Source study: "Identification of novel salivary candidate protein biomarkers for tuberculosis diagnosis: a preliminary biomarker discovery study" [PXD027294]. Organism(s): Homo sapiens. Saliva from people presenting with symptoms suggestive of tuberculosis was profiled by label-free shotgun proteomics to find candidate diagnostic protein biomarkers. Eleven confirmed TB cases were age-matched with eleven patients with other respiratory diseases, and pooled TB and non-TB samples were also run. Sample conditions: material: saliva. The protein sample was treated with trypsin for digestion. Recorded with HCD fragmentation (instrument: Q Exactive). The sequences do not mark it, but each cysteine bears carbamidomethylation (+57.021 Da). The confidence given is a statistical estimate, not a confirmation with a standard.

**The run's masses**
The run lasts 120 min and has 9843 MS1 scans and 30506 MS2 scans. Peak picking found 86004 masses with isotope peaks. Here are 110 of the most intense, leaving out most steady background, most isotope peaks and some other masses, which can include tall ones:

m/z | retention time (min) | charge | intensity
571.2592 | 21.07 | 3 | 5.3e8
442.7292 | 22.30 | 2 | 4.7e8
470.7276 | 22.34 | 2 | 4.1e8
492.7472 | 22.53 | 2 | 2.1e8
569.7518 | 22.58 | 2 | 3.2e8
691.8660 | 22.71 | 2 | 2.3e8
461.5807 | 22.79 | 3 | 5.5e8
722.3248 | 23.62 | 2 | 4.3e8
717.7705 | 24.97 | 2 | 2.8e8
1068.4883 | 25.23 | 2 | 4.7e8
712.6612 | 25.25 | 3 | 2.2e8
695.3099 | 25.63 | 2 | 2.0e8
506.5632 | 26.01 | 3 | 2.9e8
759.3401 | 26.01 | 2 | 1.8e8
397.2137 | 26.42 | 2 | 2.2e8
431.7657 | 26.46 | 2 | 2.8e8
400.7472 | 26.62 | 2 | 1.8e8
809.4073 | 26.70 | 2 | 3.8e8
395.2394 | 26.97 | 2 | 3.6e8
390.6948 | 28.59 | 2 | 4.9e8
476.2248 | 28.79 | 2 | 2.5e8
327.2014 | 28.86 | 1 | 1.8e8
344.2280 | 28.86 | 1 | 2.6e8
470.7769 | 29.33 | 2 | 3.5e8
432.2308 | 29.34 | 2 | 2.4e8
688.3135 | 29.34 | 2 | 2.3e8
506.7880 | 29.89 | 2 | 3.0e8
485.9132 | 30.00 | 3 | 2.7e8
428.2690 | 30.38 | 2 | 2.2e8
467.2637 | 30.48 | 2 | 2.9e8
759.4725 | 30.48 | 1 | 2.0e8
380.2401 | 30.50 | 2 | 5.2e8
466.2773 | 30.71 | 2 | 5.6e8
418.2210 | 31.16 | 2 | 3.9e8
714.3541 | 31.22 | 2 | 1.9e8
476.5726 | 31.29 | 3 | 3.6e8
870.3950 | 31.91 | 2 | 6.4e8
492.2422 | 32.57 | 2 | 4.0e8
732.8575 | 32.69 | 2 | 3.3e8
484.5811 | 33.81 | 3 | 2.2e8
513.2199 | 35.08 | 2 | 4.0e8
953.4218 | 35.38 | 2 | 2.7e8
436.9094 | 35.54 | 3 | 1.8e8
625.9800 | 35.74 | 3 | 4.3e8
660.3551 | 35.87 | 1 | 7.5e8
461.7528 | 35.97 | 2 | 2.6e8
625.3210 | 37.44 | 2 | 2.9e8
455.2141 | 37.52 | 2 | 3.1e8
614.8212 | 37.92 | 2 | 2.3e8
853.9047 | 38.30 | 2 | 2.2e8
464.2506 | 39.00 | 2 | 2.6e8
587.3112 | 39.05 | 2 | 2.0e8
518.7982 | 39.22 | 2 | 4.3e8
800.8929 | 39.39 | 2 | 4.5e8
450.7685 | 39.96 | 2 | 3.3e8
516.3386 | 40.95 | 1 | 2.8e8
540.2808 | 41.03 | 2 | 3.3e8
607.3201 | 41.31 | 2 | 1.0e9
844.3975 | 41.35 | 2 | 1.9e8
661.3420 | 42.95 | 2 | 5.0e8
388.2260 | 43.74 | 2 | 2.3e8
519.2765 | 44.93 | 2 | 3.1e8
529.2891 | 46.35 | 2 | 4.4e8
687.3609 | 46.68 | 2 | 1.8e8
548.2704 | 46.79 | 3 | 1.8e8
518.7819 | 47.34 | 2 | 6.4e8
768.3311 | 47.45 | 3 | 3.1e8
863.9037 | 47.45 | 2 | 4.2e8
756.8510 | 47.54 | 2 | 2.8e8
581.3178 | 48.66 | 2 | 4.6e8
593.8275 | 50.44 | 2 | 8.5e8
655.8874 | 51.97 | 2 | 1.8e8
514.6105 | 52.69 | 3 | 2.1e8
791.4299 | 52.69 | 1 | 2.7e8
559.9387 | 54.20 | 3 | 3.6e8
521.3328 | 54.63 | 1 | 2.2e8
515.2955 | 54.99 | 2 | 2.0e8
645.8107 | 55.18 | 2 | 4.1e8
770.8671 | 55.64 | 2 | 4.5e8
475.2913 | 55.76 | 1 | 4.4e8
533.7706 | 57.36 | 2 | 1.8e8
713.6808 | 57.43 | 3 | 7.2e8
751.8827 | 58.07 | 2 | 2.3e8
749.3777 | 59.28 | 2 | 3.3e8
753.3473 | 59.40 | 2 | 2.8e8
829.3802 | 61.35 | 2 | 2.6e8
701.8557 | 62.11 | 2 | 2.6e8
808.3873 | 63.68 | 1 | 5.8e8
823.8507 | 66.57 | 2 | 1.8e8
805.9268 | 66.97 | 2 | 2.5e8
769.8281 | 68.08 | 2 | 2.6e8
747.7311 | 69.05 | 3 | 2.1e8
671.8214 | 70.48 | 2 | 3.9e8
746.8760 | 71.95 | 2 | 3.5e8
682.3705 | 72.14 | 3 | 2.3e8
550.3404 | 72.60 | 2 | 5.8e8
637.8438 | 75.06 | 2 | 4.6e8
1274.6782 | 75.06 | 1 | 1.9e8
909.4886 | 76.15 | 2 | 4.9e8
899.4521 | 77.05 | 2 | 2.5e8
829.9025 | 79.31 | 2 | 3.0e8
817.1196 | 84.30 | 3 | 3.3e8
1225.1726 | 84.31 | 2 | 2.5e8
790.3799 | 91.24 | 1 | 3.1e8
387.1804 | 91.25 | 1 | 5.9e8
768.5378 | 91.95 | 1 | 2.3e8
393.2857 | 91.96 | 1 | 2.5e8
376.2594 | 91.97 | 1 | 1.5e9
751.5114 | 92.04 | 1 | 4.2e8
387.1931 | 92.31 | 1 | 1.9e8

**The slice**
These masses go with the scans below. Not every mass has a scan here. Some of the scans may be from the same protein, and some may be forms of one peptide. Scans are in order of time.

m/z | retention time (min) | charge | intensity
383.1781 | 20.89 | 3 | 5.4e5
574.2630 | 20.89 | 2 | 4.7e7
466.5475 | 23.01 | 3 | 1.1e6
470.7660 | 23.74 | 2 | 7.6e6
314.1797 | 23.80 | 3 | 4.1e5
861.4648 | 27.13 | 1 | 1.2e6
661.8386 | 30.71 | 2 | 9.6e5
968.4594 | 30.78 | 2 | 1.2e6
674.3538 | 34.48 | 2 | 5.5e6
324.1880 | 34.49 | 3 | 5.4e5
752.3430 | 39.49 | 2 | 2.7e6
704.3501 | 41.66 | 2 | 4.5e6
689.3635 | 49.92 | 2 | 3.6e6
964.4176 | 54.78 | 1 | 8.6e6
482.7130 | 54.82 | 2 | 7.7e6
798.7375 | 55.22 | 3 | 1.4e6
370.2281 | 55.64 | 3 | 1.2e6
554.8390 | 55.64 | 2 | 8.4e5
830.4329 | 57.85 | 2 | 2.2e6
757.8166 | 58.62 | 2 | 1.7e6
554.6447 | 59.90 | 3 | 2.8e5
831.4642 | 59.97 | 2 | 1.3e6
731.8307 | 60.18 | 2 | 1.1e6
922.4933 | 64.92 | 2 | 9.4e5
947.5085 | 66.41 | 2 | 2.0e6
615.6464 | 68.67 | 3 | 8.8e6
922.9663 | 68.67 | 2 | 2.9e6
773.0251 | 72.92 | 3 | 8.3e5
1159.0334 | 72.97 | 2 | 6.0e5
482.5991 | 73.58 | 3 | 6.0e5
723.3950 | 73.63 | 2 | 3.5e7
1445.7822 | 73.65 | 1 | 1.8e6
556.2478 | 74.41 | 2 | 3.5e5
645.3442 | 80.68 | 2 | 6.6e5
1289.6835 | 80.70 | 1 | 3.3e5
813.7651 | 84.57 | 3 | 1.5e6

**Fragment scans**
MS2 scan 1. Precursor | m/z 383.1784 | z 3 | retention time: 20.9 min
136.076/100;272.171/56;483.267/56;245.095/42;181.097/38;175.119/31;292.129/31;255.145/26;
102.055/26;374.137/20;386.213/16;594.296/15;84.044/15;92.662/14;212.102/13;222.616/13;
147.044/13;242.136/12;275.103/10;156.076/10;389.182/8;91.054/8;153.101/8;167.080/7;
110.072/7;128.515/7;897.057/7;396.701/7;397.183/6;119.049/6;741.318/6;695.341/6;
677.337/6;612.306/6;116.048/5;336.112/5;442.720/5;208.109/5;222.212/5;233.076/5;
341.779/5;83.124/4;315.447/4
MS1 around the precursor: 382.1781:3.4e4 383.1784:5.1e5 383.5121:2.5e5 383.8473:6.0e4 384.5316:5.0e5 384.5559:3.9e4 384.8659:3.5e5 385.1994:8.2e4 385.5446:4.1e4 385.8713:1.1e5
Candidate sequences:
  YQPM[Oxidation]EPNPR, 0.99
Fragment ions:
136.08 → imm(Y)
272.17 → y2
483.27 → y4
245.10 → int PM[Oxidation]
175.12 → y1
292.13 → b2
255.15 → y2-NH3
102.06 → imm(E)
374.14 → int PM[Oxidation]E
386.21 → y3
594.30 → y5-H2O
84.04 → imm(E-H2O)
212.10 → int PN
242.14 → y4^2
275.10 → b2-NH3
389.18 → b3
695.34 → y6-CH4SO
612.31 → y5

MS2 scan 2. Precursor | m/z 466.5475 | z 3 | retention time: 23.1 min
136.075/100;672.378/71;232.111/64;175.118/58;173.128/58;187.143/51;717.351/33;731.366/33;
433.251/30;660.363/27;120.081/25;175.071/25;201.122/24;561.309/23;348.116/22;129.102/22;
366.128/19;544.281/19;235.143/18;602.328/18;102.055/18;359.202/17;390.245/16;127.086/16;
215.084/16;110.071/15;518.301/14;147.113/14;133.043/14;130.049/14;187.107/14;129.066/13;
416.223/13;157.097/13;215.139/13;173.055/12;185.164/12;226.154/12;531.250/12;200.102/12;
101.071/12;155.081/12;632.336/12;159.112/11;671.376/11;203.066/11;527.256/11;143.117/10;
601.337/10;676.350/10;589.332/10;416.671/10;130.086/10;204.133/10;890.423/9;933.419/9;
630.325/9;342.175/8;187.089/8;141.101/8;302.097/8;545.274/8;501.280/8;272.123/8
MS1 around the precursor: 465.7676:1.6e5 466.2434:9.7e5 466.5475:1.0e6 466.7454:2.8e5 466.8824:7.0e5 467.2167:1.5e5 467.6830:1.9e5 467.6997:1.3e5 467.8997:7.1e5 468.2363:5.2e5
Candidate sequences: no confident match

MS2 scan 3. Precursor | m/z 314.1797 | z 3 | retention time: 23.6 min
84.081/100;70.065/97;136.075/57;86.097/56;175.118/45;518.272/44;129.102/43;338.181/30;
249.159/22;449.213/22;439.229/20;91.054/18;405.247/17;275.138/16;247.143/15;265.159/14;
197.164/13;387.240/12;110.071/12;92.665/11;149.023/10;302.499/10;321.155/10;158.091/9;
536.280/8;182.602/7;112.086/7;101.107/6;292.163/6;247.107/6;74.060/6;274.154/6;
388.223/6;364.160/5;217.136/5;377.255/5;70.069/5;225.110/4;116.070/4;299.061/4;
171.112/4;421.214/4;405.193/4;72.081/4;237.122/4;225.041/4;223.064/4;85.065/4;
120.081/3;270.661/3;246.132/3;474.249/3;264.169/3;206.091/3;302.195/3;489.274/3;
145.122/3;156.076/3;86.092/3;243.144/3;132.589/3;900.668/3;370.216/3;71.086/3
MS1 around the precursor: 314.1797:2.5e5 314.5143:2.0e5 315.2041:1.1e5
Candidate sequences:
  KYLPTYR, 0.99
Fragment ions:
84.08 → imm(K-NH3)
70.07 → imm(P)
136.08 → imm(Y)
86.10 → imm(L/I)
175.12 → y1
518.27 → y4-H2O
338.18 → y2
439.23 → y3
405.25 → b3
275.14 → b2-NH3
387.24 → b3-H2O
321.16 → y2-NH3
158.09 → y1-NH3
536.28 → y4
112.09 → imm(R-NH3)
101.11 → a1
292.16 → b2
74.06 → imm(T)
274.15 → b2-H2O
388.22 → b3-NH3
377.26 → a3
421.21 → y3-H2O
264.17 → a2
243.14 → b4-NH3^2

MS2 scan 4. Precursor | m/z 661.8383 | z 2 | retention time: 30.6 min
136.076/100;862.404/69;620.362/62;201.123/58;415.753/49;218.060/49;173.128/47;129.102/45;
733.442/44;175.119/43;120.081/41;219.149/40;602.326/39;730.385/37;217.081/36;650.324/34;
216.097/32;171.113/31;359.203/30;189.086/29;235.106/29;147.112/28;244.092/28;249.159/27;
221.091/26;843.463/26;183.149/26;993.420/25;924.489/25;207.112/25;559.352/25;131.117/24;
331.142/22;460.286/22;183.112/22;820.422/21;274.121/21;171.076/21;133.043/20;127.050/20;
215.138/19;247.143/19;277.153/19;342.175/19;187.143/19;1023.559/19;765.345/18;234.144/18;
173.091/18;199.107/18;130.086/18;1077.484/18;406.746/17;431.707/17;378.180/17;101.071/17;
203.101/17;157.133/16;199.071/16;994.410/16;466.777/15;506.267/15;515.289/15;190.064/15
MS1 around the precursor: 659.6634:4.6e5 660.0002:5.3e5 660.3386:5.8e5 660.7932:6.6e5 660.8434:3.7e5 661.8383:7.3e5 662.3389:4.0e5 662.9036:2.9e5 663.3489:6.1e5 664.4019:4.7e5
Candidate sequences:
  YAASSLQSGVPSR, 0.99
Fragment ions:
136.08 → imm(Y)
175.12 → y1
602.33 → y6
730.39 → y7
359.20 → y3
235.11 → b2
843.46 → y8
207.11 → a2
342.18 → y3-NH3
101.07 → imm(Q)
515.29 → y5

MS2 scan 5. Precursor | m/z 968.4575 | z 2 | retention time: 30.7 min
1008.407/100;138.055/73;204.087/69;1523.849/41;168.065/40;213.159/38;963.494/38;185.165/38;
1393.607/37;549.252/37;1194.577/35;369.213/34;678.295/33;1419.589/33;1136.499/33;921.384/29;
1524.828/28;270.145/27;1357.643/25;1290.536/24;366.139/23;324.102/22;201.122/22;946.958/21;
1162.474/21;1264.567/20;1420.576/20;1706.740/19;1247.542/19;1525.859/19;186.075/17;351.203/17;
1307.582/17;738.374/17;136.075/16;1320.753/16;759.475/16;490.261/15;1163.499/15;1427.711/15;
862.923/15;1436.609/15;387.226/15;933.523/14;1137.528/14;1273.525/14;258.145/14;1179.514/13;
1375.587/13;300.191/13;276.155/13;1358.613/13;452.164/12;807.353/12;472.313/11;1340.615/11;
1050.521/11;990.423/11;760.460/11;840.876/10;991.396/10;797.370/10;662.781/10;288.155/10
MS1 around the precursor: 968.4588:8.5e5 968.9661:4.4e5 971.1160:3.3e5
Candidate sequences:
  VLSSIEQK[Carbamyl]SNEEGSEEK, 0.90
Fragment ions:
1008.41 → y9
213.16 → b2
185.17 → a2
549.25 → y5
369.21 → b4-H2O
678.30 → y6
1419.59 → y12-NH3
921.38 → y8
270.15 → int LSS-H2O
1290.54 → y11-NH3
1162.47 → y10-NH3
1706.74 → y15-NH3
1307.58 → y11
1436.61 → y12
387.23 → b4
258.15 → y2-H2O
1179.51 → y10
300.19 → b3
276.16 → y2
991.40 → y9-NH3
288.16 → int LSS

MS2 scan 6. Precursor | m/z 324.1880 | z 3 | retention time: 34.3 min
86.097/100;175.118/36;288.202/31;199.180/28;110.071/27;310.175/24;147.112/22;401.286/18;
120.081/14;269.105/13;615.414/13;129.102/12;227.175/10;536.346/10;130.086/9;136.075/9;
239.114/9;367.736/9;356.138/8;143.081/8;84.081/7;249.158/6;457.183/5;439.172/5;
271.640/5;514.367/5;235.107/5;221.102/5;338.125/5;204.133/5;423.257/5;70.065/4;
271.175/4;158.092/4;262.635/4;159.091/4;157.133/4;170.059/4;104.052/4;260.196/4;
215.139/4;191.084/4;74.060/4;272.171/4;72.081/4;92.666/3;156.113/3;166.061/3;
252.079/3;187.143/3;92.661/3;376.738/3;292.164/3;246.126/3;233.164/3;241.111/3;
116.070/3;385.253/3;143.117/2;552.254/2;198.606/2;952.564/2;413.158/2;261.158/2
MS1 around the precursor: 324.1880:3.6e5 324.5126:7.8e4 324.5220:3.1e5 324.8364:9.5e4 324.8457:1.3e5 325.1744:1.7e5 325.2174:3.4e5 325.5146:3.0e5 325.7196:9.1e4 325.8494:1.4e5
Candidate sequences:
  SMHTLLLR, 0.99
Fragment ions:
86.10 → imm(L/I)
175.12 → y1
288.20 → y2
199.18 → int LL-CO
110.07 → imm(H)
401.29 → y3
269.11 → int MH
615.41 → y5
227.18 → int LL
239.11 → int HT
367.74 → y6-H2O^2
356.14 → b3
457.18 → b4
439.17 → b4-H2O
514.37 → y4
221.10 → int HT-H2O
338.13 → b3-H2O
271.18 → y2-NH3
158.09 → y1-NH3
104.05 → imm(M)
215.14 → int TL
191.08 → a2
74.06 → imm(T)
187.14 → int TL-CO
376.74 → y6^2
241.11 → int MH-CO
552.25 → b5-H2O

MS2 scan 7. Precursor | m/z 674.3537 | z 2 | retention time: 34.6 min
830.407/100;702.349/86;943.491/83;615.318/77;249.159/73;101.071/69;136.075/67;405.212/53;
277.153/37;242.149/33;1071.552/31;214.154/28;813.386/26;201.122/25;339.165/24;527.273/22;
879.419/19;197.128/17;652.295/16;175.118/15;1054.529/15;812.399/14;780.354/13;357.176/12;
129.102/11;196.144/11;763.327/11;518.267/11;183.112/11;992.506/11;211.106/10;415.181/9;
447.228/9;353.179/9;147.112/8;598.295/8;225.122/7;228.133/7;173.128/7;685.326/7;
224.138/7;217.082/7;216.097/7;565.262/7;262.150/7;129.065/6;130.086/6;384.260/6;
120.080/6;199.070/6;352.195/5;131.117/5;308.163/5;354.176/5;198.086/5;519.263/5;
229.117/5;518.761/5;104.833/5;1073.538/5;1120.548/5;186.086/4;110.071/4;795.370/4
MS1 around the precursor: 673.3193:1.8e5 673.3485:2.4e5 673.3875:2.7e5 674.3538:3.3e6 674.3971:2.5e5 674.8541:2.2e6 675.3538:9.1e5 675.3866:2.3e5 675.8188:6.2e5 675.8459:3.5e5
Candidate sequences:
  YLQIQSPAGQSR, 0.99
Fragment ions:
830.41 → y8
702.35 → y7
943.49 → y9
615.32 → y6
249.16 → a2
101.07 → imm(Q)
136.08 → imm(Y)
405.21 → b3
277.15 → b2
242.15 → int LQ
1071.55 → y10
214.15 → int LQ-CO
813.39 → y8-NH3
527.27 → y10-H2O^2
175.12 → y1
1054.53 → y10-NH3
812.40 → y8-H2O
518.27 → y5
447.23 → y4
598.30 → y6-NH3
685.33 → y7-NH3
216.10 → int QS
262.15 → y2
129.07 → int AG
308.16 → y6^2
354.18 → int PAGQ
198.09 → int QS-H2O
186.09 → int GQ

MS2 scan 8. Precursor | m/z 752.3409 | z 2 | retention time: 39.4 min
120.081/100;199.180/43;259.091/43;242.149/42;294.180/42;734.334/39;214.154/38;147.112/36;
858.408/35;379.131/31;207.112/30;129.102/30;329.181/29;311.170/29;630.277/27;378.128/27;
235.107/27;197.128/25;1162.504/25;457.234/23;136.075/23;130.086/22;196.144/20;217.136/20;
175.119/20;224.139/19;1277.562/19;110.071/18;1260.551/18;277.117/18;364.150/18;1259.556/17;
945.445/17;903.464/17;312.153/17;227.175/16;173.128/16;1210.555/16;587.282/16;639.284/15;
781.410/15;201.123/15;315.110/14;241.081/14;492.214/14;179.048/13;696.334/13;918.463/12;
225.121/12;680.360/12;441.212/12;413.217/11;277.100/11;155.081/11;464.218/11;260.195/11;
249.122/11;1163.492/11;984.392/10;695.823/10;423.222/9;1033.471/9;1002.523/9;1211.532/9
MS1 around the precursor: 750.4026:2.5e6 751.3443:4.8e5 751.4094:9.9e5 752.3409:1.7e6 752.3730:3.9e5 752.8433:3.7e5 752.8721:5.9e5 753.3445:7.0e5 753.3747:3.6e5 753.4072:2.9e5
Candidate sequences:
  MLPGCSPSCPLER, 0.80
Fragment ions:
858.41 → y7
630.28 → y11^2
1162.50 → y10
217.14 → a2
175.12 → y1
1260.55 → y11 iso1
1259.56 → y11
945.45 → y8
464.22 → y8-H2O^2

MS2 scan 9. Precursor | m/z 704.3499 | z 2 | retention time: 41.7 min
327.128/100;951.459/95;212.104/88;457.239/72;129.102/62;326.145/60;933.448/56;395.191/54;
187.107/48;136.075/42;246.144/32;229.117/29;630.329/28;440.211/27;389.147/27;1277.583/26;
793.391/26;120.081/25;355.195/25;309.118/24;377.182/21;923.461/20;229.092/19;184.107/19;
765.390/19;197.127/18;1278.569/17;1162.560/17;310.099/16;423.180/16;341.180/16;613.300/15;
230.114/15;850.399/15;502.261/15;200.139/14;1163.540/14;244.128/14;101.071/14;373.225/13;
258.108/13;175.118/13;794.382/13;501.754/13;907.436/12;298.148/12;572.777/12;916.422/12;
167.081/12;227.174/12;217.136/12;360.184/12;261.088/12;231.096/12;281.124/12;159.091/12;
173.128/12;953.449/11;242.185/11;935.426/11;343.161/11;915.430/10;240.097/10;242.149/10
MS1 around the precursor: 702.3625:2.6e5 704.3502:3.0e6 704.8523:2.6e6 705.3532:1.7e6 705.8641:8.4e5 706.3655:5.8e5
Candidate sequences:
  KLMEQYGTPNNI, 0.99
Fragment ions:
951.46 → b8
457.24 → y4
326.15 → int PNN
933.45 → b8-H2O
136.08 → imm(Y)
246.14 → y2
229.12 → y2-NH3
630.33 → b5
440.21 → y4-NH3
389.15 → int MEQ
793.39 → b6
923.46 → a8
765.39 → a6
1162.56 → b10
613.30 → b5-NH3
850.40 → b7
502.26 → b4
101.07 → imm(Q)
373.23 → b3
572.78 → b10-H2O^2
360.18 → y3
242.19 → b2
343.16 → y3-NH3

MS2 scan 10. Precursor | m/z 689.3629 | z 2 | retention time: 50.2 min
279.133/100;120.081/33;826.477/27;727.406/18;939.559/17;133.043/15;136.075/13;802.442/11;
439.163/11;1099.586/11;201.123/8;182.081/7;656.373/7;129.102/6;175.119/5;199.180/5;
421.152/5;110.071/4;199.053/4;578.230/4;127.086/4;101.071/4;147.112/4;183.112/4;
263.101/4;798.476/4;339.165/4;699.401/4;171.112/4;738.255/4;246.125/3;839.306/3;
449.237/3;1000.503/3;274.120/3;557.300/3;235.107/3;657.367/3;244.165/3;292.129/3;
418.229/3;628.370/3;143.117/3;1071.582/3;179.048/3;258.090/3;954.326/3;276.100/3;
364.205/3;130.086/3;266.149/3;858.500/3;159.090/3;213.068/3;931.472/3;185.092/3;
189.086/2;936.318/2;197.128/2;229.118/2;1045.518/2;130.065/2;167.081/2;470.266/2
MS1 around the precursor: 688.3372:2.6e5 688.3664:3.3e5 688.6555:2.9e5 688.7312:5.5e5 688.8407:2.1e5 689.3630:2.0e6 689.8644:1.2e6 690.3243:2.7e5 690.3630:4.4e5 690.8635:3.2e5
Candidate sequences: unidentified

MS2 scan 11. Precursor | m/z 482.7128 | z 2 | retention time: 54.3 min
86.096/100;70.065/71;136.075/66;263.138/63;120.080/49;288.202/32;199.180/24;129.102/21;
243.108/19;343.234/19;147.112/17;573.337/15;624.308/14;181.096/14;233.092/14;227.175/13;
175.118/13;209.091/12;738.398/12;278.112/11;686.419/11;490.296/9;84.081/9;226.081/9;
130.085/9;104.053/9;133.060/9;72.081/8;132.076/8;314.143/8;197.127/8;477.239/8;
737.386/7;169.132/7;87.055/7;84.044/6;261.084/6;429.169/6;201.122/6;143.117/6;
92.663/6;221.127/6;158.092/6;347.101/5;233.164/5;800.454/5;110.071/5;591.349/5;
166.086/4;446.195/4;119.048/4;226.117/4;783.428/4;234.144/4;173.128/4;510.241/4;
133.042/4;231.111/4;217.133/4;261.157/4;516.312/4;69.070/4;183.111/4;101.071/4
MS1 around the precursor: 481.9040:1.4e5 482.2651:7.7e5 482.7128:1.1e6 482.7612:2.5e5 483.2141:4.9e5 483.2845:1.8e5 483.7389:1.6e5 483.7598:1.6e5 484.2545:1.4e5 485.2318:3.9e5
Candidate sequences:
  NQADCIPF, 0.95
Fragment ions:
86.10 → imm(L/I)
70.07 → imm(P)
263.14 → y2
120.08 → imm(F)
243.11 → b2
226.08 → b2-NH3
314.14 → b3
87.06 → a1
84.04 → imm(Q-NH3)
429.17 → b4
347.10 → int ADC
166.09 → y1
133.04 → imm(C(cam))
101.07 → imm(Q)

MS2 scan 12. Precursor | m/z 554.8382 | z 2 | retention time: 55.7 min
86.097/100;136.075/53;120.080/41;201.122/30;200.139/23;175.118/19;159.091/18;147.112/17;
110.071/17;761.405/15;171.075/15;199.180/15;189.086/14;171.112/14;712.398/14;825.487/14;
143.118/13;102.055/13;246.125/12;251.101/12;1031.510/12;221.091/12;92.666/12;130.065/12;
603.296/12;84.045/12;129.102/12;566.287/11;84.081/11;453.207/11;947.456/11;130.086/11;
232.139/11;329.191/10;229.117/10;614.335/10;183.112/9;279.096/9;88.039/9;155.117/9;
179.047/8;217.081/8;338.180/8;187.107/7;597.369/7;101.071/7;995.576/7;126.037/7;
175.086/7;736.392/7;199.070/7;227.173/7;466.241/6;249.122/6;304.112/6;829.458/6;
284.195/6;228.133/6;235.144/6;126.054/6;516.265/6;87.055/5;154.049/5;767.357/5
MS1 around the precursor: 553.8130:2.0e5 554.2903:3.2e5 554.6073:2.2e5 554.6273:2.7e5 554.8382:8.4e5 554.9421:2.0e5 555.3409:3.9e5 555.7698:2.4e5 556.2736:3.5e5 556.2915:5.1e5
Candidate sequences:
  LGLLDSHLIK, 0.95
Fragment ions:
86.10 → imm(L/I)
147.11 → y1
110.07 → imm(H)
171.11 → b2
712.40 → y6
825.49 → y7
143.12 → a2
129.10 → y1-H2O
84.08 → imm(K-NH3)
453.21 → int LDSH
130.09 → y1-NH3
88.04 → imm(D)
338.18 → int SHL
597.37 → y5
995.58 → y9
736.39 → b7
284.20 → b3

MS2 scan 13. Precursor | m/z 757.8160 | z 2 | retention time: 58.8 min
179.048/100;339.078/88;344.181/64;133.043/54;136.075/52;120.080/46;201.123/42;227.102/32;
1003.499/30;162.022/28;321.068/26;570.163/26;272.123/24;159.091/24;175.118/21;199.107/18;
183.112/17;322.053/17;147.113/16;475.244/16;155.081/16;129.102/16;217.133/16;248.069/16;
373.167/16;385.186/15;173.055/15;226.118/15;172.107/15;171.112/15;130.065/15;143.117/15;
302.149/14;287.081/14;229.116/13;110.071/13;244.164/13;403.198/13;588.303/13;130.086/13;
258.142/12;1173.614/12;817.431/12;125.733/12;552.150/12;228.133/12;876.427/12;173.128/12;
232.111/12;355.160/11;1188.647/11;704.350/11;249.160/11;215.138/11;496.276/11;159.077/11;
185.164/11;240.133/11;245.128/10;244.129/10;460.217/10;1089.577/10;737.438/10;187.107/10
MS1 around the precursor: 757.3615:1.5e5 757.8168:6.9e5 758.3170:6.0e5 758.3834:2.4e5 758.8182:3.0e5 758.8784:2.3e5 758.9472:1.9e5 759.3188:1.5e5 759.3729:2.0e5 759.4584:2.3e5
Candidate sequences:
  DGVTGPGFTLSGSCC, 0.90
Fragment ions:
179.05 → y1
339.08 → y2
133.04 → imm(C(cam))
120.08 → imm(F)
321.07 → y2-H2O
570.16 → y5
272.12 → b3
373.17 → b4
173.06 → b2
302.15 → int PGF
403.20 → int PGFT
258.14 → int GVT
552.15 → y5-H2O
355.16 → b4-H2O
240.13 → int GVT-H2O
244.13 → a3

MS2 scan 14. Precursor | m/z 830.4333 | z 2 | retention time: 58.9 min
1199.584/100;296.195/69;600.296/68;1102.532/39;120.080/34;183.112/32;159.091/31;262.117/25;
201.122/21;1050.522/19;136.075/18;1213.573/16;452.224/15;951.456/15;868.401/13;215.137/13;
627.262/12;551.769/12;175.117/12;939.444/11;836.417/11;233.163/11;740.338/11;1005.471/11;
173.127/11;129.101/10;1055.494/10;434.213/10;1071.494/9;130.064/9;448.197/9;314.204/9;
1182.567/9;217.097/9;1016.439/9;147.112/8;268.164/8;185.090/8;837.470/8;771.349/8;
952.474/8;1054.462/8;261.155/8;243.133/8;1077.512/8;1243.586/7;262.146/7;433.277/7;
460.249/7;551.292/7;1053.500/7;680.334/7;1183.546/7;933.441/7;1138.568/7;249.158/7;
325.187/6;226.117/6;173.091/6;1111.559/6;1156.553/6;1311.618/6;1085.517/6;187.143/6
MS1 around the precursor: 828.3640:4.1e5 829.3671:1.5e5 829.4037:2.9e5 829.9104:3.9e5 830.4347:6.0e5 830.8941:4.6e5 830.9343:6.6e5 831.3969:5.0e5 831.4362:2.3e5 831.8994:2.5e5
Candidate sequences:
  VTLFPPSSEELQANK, 0.99
Fragment ions:
1199.58 → y11
296.20 → b3-H2O
600.30 → y11^2
1102.53 → y10
120.08 → imm(F)
183.11 → b2-H2O
201.12 → b2
215.14 → int TL
627.26 → int PPSSEE
551.77 → y10^2
1005.47 → y9
173.13 → a2
129.10 → y1-H2O
314.20 → b3
1182.57 → y11-NH3
147.11 → y1
185.09 → int PS
261.16 → y2
243.13 → int EL
460.25 → y4
187.14 → int TL-CO

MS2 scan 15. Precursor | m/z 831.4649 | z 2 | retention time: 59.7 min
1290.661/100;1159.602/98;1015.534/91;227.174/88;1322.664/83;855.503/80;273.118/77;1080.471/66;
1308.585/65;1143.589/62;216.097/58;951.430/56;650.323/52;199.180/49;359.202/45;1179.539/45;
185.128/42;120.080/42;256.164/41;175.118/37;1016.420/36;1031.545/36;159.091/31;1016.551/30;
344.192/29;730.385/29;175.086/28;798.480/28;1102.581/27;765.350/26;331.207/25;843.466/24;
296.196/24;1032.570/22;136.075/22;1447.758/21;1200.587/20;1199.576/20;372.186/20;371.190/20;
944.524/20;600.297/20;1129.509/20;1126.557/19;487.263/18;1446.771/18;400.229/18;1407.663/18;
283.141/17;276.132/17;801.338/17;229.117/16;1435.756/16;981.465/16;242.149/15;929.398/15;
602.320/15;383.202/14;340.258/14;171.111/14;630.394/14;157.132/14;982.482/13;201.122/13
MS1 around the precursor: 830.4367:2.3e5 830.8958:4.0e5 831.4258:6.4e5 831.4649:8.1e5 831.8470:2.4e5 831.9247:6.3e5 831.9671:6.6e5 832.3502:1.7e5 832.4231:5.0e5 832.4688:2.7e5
Compared with scan 4, the neutral mass is about 339.25 Da heavier. Shared peaks include that scan's y1, y3, y6, y7 and y8.
Candidate sequences:
  LLIYAASSLQSGVPSR, 0.99
Fragment ions:
1159.60 → y12
227.17 → b2
1322.66 → y13
199.18 → a2
359.20 → y3
175.12 → y1
730.39 → y7
843.47 → y8
136.08 → imm(Y)
1435.76 → y14
602.32 → y6
340.26 → b3
Looks chimeric with: SQGVFQCGPASVIGVR (2+), giving b2 216.10, b3 273.12, y3 331.21, b4 372.19, y6 630.39, y8 798.48, y9 855.50, y10 1015.53, y11 1143.59, y12 1290.66

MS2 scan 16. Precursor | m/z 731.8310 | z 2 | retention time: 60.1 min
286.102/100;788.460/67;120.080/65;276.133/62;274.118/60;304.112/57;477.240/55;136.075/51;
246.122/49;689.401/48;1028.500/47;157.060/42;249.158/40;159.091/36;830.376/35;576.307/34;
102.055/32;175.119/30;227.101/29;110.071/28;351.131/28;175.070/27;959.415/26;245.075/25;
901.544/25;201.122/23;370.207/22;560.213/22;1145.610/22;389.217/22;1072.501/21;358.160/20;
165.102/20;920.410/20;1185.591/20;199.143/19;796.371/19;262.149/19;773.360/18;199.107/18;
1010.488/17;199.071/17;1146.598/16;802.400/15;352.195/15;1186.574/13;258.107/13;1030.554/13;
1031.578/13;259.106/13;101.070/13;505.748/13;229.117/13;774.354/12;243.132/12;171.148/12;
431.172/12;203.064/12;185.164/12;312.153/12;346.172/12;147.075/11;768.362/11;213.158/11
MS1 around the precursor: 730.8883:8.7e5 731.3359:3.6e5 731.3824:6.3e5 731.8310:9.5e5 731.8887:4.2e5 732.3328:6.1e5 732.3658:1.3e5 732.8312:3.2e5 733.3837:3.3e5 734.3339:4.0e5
Candidate sequences:
  SSEMPELTSMHTL, 0.85
Fragment ions:
286.10 → b3-H2O
304.11 → b3
1028.50 → y9
157.06 → b2-H2O
102.06 → imm(E)
110.07 → imm(H)
175.07 → b2
370.21 → y3
1010.49 → y9-H2O
802.40 → y7
352.20 → y3-H2O
505.75 → y9-H2O^2
147.08 → a2

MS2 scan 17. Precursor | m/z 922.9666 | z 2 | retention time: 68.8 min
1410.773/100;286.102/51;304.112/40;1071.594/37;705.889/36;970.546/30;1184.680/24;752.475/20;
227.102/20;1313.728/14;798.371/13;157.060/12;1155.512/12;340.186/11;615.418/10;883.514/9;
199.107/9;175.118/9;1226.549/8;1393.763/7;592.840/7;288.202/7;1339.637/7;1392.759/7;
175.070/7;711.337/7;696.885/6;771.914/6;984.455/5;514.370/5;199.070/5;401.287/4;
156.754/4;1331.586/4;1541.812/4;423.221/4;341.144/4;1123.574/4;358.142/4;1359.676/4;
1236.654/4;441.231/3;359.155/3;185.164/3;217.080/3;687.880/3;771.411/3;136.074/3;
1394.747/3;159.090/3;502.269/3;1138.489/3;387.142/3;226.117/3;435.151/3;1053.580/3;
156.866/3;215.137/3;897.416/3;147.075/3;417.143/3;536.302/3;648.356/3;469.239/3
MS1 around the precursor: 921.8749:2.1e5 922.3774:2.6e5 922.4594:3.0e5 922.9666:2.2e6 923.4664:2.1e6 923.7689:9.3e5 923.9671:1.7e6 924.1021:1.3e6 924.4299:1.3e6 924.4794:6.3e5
Compared with scan 16, this peptide measures about 382.27 Da heavier. The peaks in common include scan 16's b2 and b3. Moved by the same mass: that scan's y3 to 752.48 (y6 here), y7 to 1184.68 (y10 here), y9 to 1410.77 (y12 here).
Candidate sequences:
  SSEMPELTSMHTLLLR, 0.99
Fragment ions:
1410.77 → y12
286.10 → b3-H2O
304.11 → b3
1071.59 → y9
705.89 → y12^2
970.55 → y8
1184.68 → y10
752.48 → y6
227.10 → int PE
1313.73 → y11
157.06 → b2-H2O
340.19 → int PEL
615.42 → y5
883.51 → y7
199.11 → int PE-CO
175.12 → y1
1393.76 → y12-H2O iso1
592.84 → y10^2
288.20 → y2
1392.76 → y12-H2O
175.07 → b2
696.89 → y12-H2O^2
771.91 → y13^2 iso1
514.37 → y4
199.07 → int SE-H2O
401.29 → y3
1541.81 → y13
358.14 → int EMP
441.23 → int PELT
217.08 → int SE
771.41 → y13^2
435.15 → b4
1053.58 → y9-H2O
215.14 → int LT
147.08 → a2
417.14 → b4-H2O
536.30 → y9^2
648.36 → y11-H2O^2
Looks chimeric with: VLSAMINSNDDNGVLAGNWSGTYTGGR (3+), giving b5 502.27, y7 711.34, y8 798.37, y9 984.46, y11 1155.51, y12 1226.55, b13 1331.59, y13 1339.64

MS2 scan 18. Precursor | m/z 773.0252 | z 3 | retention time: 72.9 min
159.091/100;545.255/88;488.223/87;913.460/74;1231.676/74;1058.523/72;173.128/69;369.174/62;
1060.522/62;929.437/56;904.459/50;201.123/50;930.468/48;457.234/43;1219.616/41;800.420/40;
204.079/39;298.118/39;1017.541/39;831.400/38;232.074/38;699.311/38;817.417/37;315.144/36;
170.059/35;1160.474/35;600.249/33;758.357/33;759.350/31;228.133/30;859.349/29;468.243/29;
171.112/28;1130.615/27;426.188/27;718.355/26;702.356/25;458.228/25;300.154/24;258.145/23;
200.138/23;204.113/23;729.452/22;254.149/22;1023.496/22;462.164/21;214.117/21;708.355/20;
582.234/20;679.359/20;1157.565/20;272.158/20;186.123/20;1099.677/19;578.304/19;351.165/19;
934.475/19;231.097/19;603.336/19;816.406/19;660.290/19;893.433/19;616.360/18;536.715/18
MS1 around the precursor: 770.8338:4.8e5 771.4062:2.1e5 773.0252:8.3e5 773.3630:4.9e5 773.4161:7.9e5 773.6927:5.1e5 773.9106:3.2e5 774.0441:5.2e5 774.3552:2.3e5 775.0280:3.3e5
Candidate sequences:
  CAPGVDVCTEAVGAVETIHGQF, 0.99
Fragment ions:
488.22 → y4
1058.52 → y10
369.17 → int PGVD
930.47 → y8
204.08 → a2
831.40 → y7
232.07 → b2
699.31 → b7
1160.47 → b11
600.25 → b6
228.13 → int AVG
859.35 → b8
468.24 → int PGVDV
702.36 → y6
300.15 → int EAV
254.15 → int PGV
462.16 → int CTEA
582.23 → b6-H2O
351.17 → y3

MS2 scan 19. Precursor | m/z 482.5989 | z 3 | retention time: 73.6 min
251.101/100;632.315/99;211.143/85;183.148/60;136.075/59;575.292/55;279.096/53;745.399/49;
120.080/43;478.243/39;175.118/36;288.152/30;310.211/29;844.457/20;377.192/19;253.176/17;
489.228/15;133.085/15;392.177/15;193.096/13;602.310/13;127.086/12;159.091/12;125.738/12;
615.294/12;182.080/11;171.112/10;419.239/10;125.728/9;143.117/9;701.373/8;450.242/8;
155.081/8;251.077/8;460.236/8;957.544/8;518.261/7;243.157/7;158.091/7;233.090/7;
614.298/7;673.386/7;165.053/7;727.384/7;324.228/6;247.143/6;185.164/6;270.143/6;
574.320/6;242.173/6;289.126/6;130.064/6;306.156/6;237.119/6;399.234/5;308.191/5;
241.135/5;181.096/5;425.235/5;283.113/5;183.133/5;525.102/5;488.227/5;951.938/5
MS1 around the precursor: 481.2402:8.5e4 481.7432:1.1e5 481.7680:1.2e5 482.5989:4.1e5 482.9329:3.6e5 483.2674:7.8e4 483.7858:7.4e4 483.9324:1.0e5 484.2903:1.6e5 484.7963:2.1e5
Candidate sequences:
  DYLPLVLGPTAMR, 0.99
Fragment ions:
251.10 → a2
632.32 → y6
211.14 → int LP
183.15 → int LP-CO
136.08 → imm(Y)
575.29 → y5
279.10 → b2
745.40 → y7
478.24 → y4
175.12 → y1
288.15 → y5^2
310.21 → int PLV
844.46 → y8
377.19 → y3
489.23 → b4
392.18 → b3
602.31 → b5
127.09 → int GP-CO
615.29 → y6-NH3
171.11 → int LG
143.12 → int LG-CO
701.37 → b6
155.08 → int GP
460.24 → y4-H2O
957.54 → y9
158.09 → y1-NH3
614.30 → y6-H2O
673.39 → a6
727.38 → y7-H2O
324.23 → int LPL
270.14 → int PTA
574.32 → a5
289.13 → y2-NH3
306.16 → y2

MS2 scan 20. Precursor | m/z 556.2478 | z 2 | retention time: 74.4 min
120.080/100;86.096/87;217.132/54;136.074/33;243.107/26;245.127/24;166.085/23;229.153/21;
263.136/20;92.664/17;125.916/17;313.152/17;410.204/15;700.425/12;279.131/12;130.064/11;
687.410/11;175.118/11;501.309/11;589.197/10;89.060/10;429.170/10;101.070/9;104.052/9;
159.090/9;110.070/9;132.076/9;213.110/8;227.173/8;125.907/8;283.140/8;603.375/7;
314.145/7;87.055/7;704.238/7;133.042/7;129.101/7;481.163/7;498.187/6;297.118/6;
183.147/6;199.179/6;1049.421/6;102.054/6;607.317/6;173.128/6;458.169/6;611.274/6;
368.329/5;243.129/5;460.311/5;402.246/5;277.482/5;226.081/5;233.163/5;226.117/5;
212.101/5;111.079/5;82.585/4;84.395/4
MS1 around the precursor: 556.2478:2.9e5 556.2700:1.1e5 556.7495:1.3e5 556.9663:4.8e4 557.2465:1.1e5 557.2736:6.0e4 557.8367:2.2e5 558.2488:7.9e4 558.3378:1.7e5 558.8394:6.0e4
Against scan 11, this peptide measures about 147.07 Da heavier. The peaks in common include scan 11's b2, b3, b4 and y1. Shifted by that mass: that scan's y2 to 410.20 (y3 here).
Candidate sequences:
  NQADCIPFF, 0.99
Fragment ions:
120.08 → imm(F)
86.10 → imm(L/I)
243.11 → b2
166.09 → y1
313.15 → y2
410.20 → y3
589.20 → b5
429.17 → b4
101.07 → imm(Q)
314.15 → b3
87.06 → a1
133.04 → imm(C(cam))
297.12 → b3-NH3
226.08 → b2-NH3

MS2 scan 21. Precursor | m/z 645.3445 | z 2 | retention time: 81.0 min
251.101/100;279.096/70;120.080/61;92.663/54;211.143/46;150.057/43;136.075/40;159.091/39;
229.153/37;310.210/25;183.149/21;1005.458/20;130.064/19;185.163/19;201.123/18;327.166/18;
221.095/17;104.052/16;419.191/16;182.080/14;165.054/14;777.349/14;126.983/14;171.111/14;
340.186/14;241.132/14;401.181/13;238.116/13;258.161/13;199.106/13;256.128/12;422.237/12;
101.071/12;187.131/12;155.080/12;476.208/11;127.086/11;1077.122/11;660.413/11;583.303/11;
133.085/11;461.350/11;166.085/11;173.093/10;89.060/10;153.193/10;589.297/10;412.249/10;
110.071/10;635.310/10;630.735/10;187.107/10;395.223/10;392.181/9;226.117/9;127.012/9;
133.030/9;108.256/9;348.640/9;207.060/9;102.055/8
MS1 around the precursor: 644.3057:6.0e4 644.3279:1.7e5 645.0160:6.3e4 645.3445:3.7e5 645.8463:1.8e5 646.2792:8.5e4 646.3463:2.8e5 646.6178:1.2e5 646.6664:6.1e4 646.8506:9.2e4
Relative to scan 19, the neutral mass is about 156.10 Da lighter. The peaks in common include that scan's b2 and b3. Shifted by that mass: that scan's y2 to 150.06 (y1 here), y3 to 221.10 (y2 here), y5 to 419.19 (y4 here), y6 to 476.21 (y5 here), y7 to 589.30 (y6 here).
Candidate sequences:
  DYLPLVLGPTAM, 0.99
Fragment ions:
251.10 → a2
279.10 → b2
150.06 → y1
136.08 → imm(Y)
310.21 → int PLV
327.17 → int GPTA
221.10 → y2
104.05 → imm(M)
419.19 → y4
401.18 → y4-H2O
238.12 → int GPT-H2O
256.13 → int GPT
476.21 → y5
589.30 → y6
392.18 → b3

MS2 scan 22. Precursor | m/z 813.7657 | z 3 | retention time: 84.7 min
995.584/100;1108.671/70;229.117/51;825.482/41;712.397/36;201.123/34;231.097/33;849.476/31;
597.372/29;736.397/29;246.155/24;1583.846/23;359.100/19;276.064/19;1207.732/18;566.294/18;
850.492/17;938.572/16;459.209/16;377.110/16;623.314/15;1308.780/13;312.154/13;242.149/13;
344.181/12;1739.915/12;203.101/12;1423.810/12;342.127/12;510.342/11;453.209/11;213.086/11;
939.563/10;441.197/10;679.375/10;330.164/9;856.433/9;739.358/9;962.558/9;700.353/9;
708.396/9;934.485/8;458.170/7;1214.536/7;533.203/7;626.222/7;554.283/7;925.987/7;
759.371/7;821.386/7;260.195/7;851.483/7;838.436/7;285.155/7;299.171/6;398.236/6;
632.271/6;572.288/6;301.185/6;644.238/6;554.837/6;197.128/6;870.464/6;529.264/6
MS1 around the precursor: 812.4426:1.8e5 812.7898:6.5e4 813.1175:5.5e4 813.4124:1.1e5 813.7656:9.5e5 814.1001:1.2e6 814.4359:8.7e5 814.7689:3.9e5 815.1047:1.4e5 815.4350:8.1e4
Compared with scan 12, this peptide measures about 1330.61 Da heavier. The peaks in common include that scan's y5, y6, y7 and y9.
Candidate sequences:
  VETELQGVCDTVLGLLDSHLIK, 0.99
Fragment ions:
995.58 → y9
1108.67 → y10
229.12 → b2
825.48 → y7
712.40 → y6
201.12 → a2
231.10 → int ET
597.37 → y5
1583.85 → y14
359.10 → int CDT-H2O
276.06 → int CD
1207.73 → y11
938.57 → y8
459.21 → b4
377.11 → int CDT
1308.78 → y12
312.15 → b3-H2O
242.15 → int LQ
344.18 → int TEL
1739.92 → y16
203.10 → int ET-CO
1423.81 → y13
510.34 → y4
453.21 → int LDSH
213.09 → int ET-H2O
441.20 → b4-H2O
330.16 → b3
856.43 → b8
739.36 → b7-H2O
700.35 → b6
934.49 → y17^2
1214.54 → b11-H2O
554.28 → b5-H2O
925.99 → y17-NH3^2
260.20 → y2
838.44 → b8-H2O
285.16 → int QGV
299.17 → int LQG
398.24 → int LQGV
572.29 → b5
554.84 → y10^2
870.46 → y16^2

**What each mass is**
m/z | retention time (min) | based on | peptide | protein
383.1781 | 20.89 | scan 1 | YQPM[Oxidation]EPNPR | MPO
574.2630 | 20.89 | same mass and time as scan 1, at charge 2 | YQPM[Oxidation]EPNPR | MPO
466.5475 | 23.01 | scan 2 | unassigned | -
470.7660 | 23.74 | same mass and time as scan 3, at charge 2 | KYLPTYR | MPO
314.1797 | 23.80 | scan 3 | KYLPTYR | MPO
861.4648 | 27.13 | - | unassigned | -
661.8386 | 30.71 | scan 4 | YAASSLQSGVPSR | IGKV1D-12 (or a close relative)
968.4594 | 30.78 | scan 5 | VLSSIEQK[Carbamyl]SNEEGSEEK | SFN
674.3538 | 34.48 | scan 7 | YLQIQSPAGQSR | CTSG
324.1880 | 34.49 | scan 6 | SMHTLLLR | MPO
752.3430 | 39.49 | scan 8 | MLPGCSPSCPLER (uncertain) | ACP3, if the peptide is right
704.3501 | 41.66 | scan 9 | KLMEQYGTPNNI | MPO
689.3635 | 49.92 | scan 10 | unassigned | -
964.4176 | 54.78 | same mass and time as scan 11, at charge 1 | NQADCIPF | MPO
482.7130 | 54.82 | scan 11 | NQADCIPF | MPO
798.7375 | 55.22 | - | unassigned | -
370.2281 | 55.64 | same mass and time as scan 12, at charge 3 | LGLLDSHLIK | SFN
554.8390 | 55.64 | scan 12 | LGLLDSHLIK | SFN
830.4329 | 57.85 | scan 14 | VTLFPPSSEELQANK | IGLC2 (or a close relative)
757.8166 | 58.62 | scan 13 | DGVTGPGFTLSGSCC | LYPD3
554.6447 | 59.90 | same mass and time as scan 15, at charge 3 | LLIYAASSLQSGVPSR | IGKV1D-12 (or a close relative)
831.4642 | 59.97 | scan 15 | LLIYAASSLQSGVPSR | IGKV1D-12 (or a close relative)
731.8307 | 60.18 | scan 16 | SSEMPELTSMHTL | MPO
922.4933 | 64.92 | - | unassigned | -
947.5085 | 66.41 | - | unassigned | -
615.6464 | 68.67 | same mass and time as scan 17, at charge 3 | SSEMPELTSMHTLLLR | MPO
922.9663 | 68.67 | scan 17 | SSEMPELTSMHTLLLR | MPO
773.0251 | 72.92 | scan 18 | CAPGVDVCTEAVGAVETIHGQF | LYPD3
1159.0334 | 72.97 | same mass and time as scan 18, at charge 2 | CAPGVDVCTEAVGAVETIHGQF | LYPD3
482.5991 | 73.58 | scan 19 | DYLPLVLGPTAMR | MPO
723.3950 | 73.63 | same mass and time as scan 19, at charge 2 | DYLPLVLGPTAMR | MPO
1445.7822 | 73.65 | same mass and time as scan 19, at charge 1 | DYLPLVLGPTAMR | MPO
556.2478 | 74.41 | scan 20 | NQADCIPFF | MPO
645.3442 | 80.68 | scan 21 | DYLPLVLGPTAM | MPO
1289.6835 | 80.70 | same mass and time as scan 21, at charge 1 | DYLPLVLGPTAM | MPO
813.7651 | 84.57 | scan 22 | VETELQGVCDTVLGLLDSHLIK | SFN

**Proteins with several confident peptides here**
- Scans 1, 3, 6, 9, 11, 16, 17, 19, 20 and 21: 10 peptides of Myeloperoxidase (MPO, P05164). These scans cover residues 305-313, 406-421, 461-480, 516-524 and 629-640 of its 745 residues.
- Scans 4 and 15: 2 peptides of Immunoglobulin kappa variable 1D-12 (IGKV1D-12, P01611). These scans cover residues 68-83 of its 117 residues. Each could also come from a close relative.
- Scans 5, 12 and 22: 3 peptides of 14-3-3 protein sigma (SFN, P31947). These scans cover residues 61-77 and 88-109 of its 248 residues.
- Scans 13 and 18: 2 peptides of Ly6/PLAUR domain-containing protein 3 (LYPD3, O95274). These scans cover residues 54-75 and 202-216 of its 346 residues.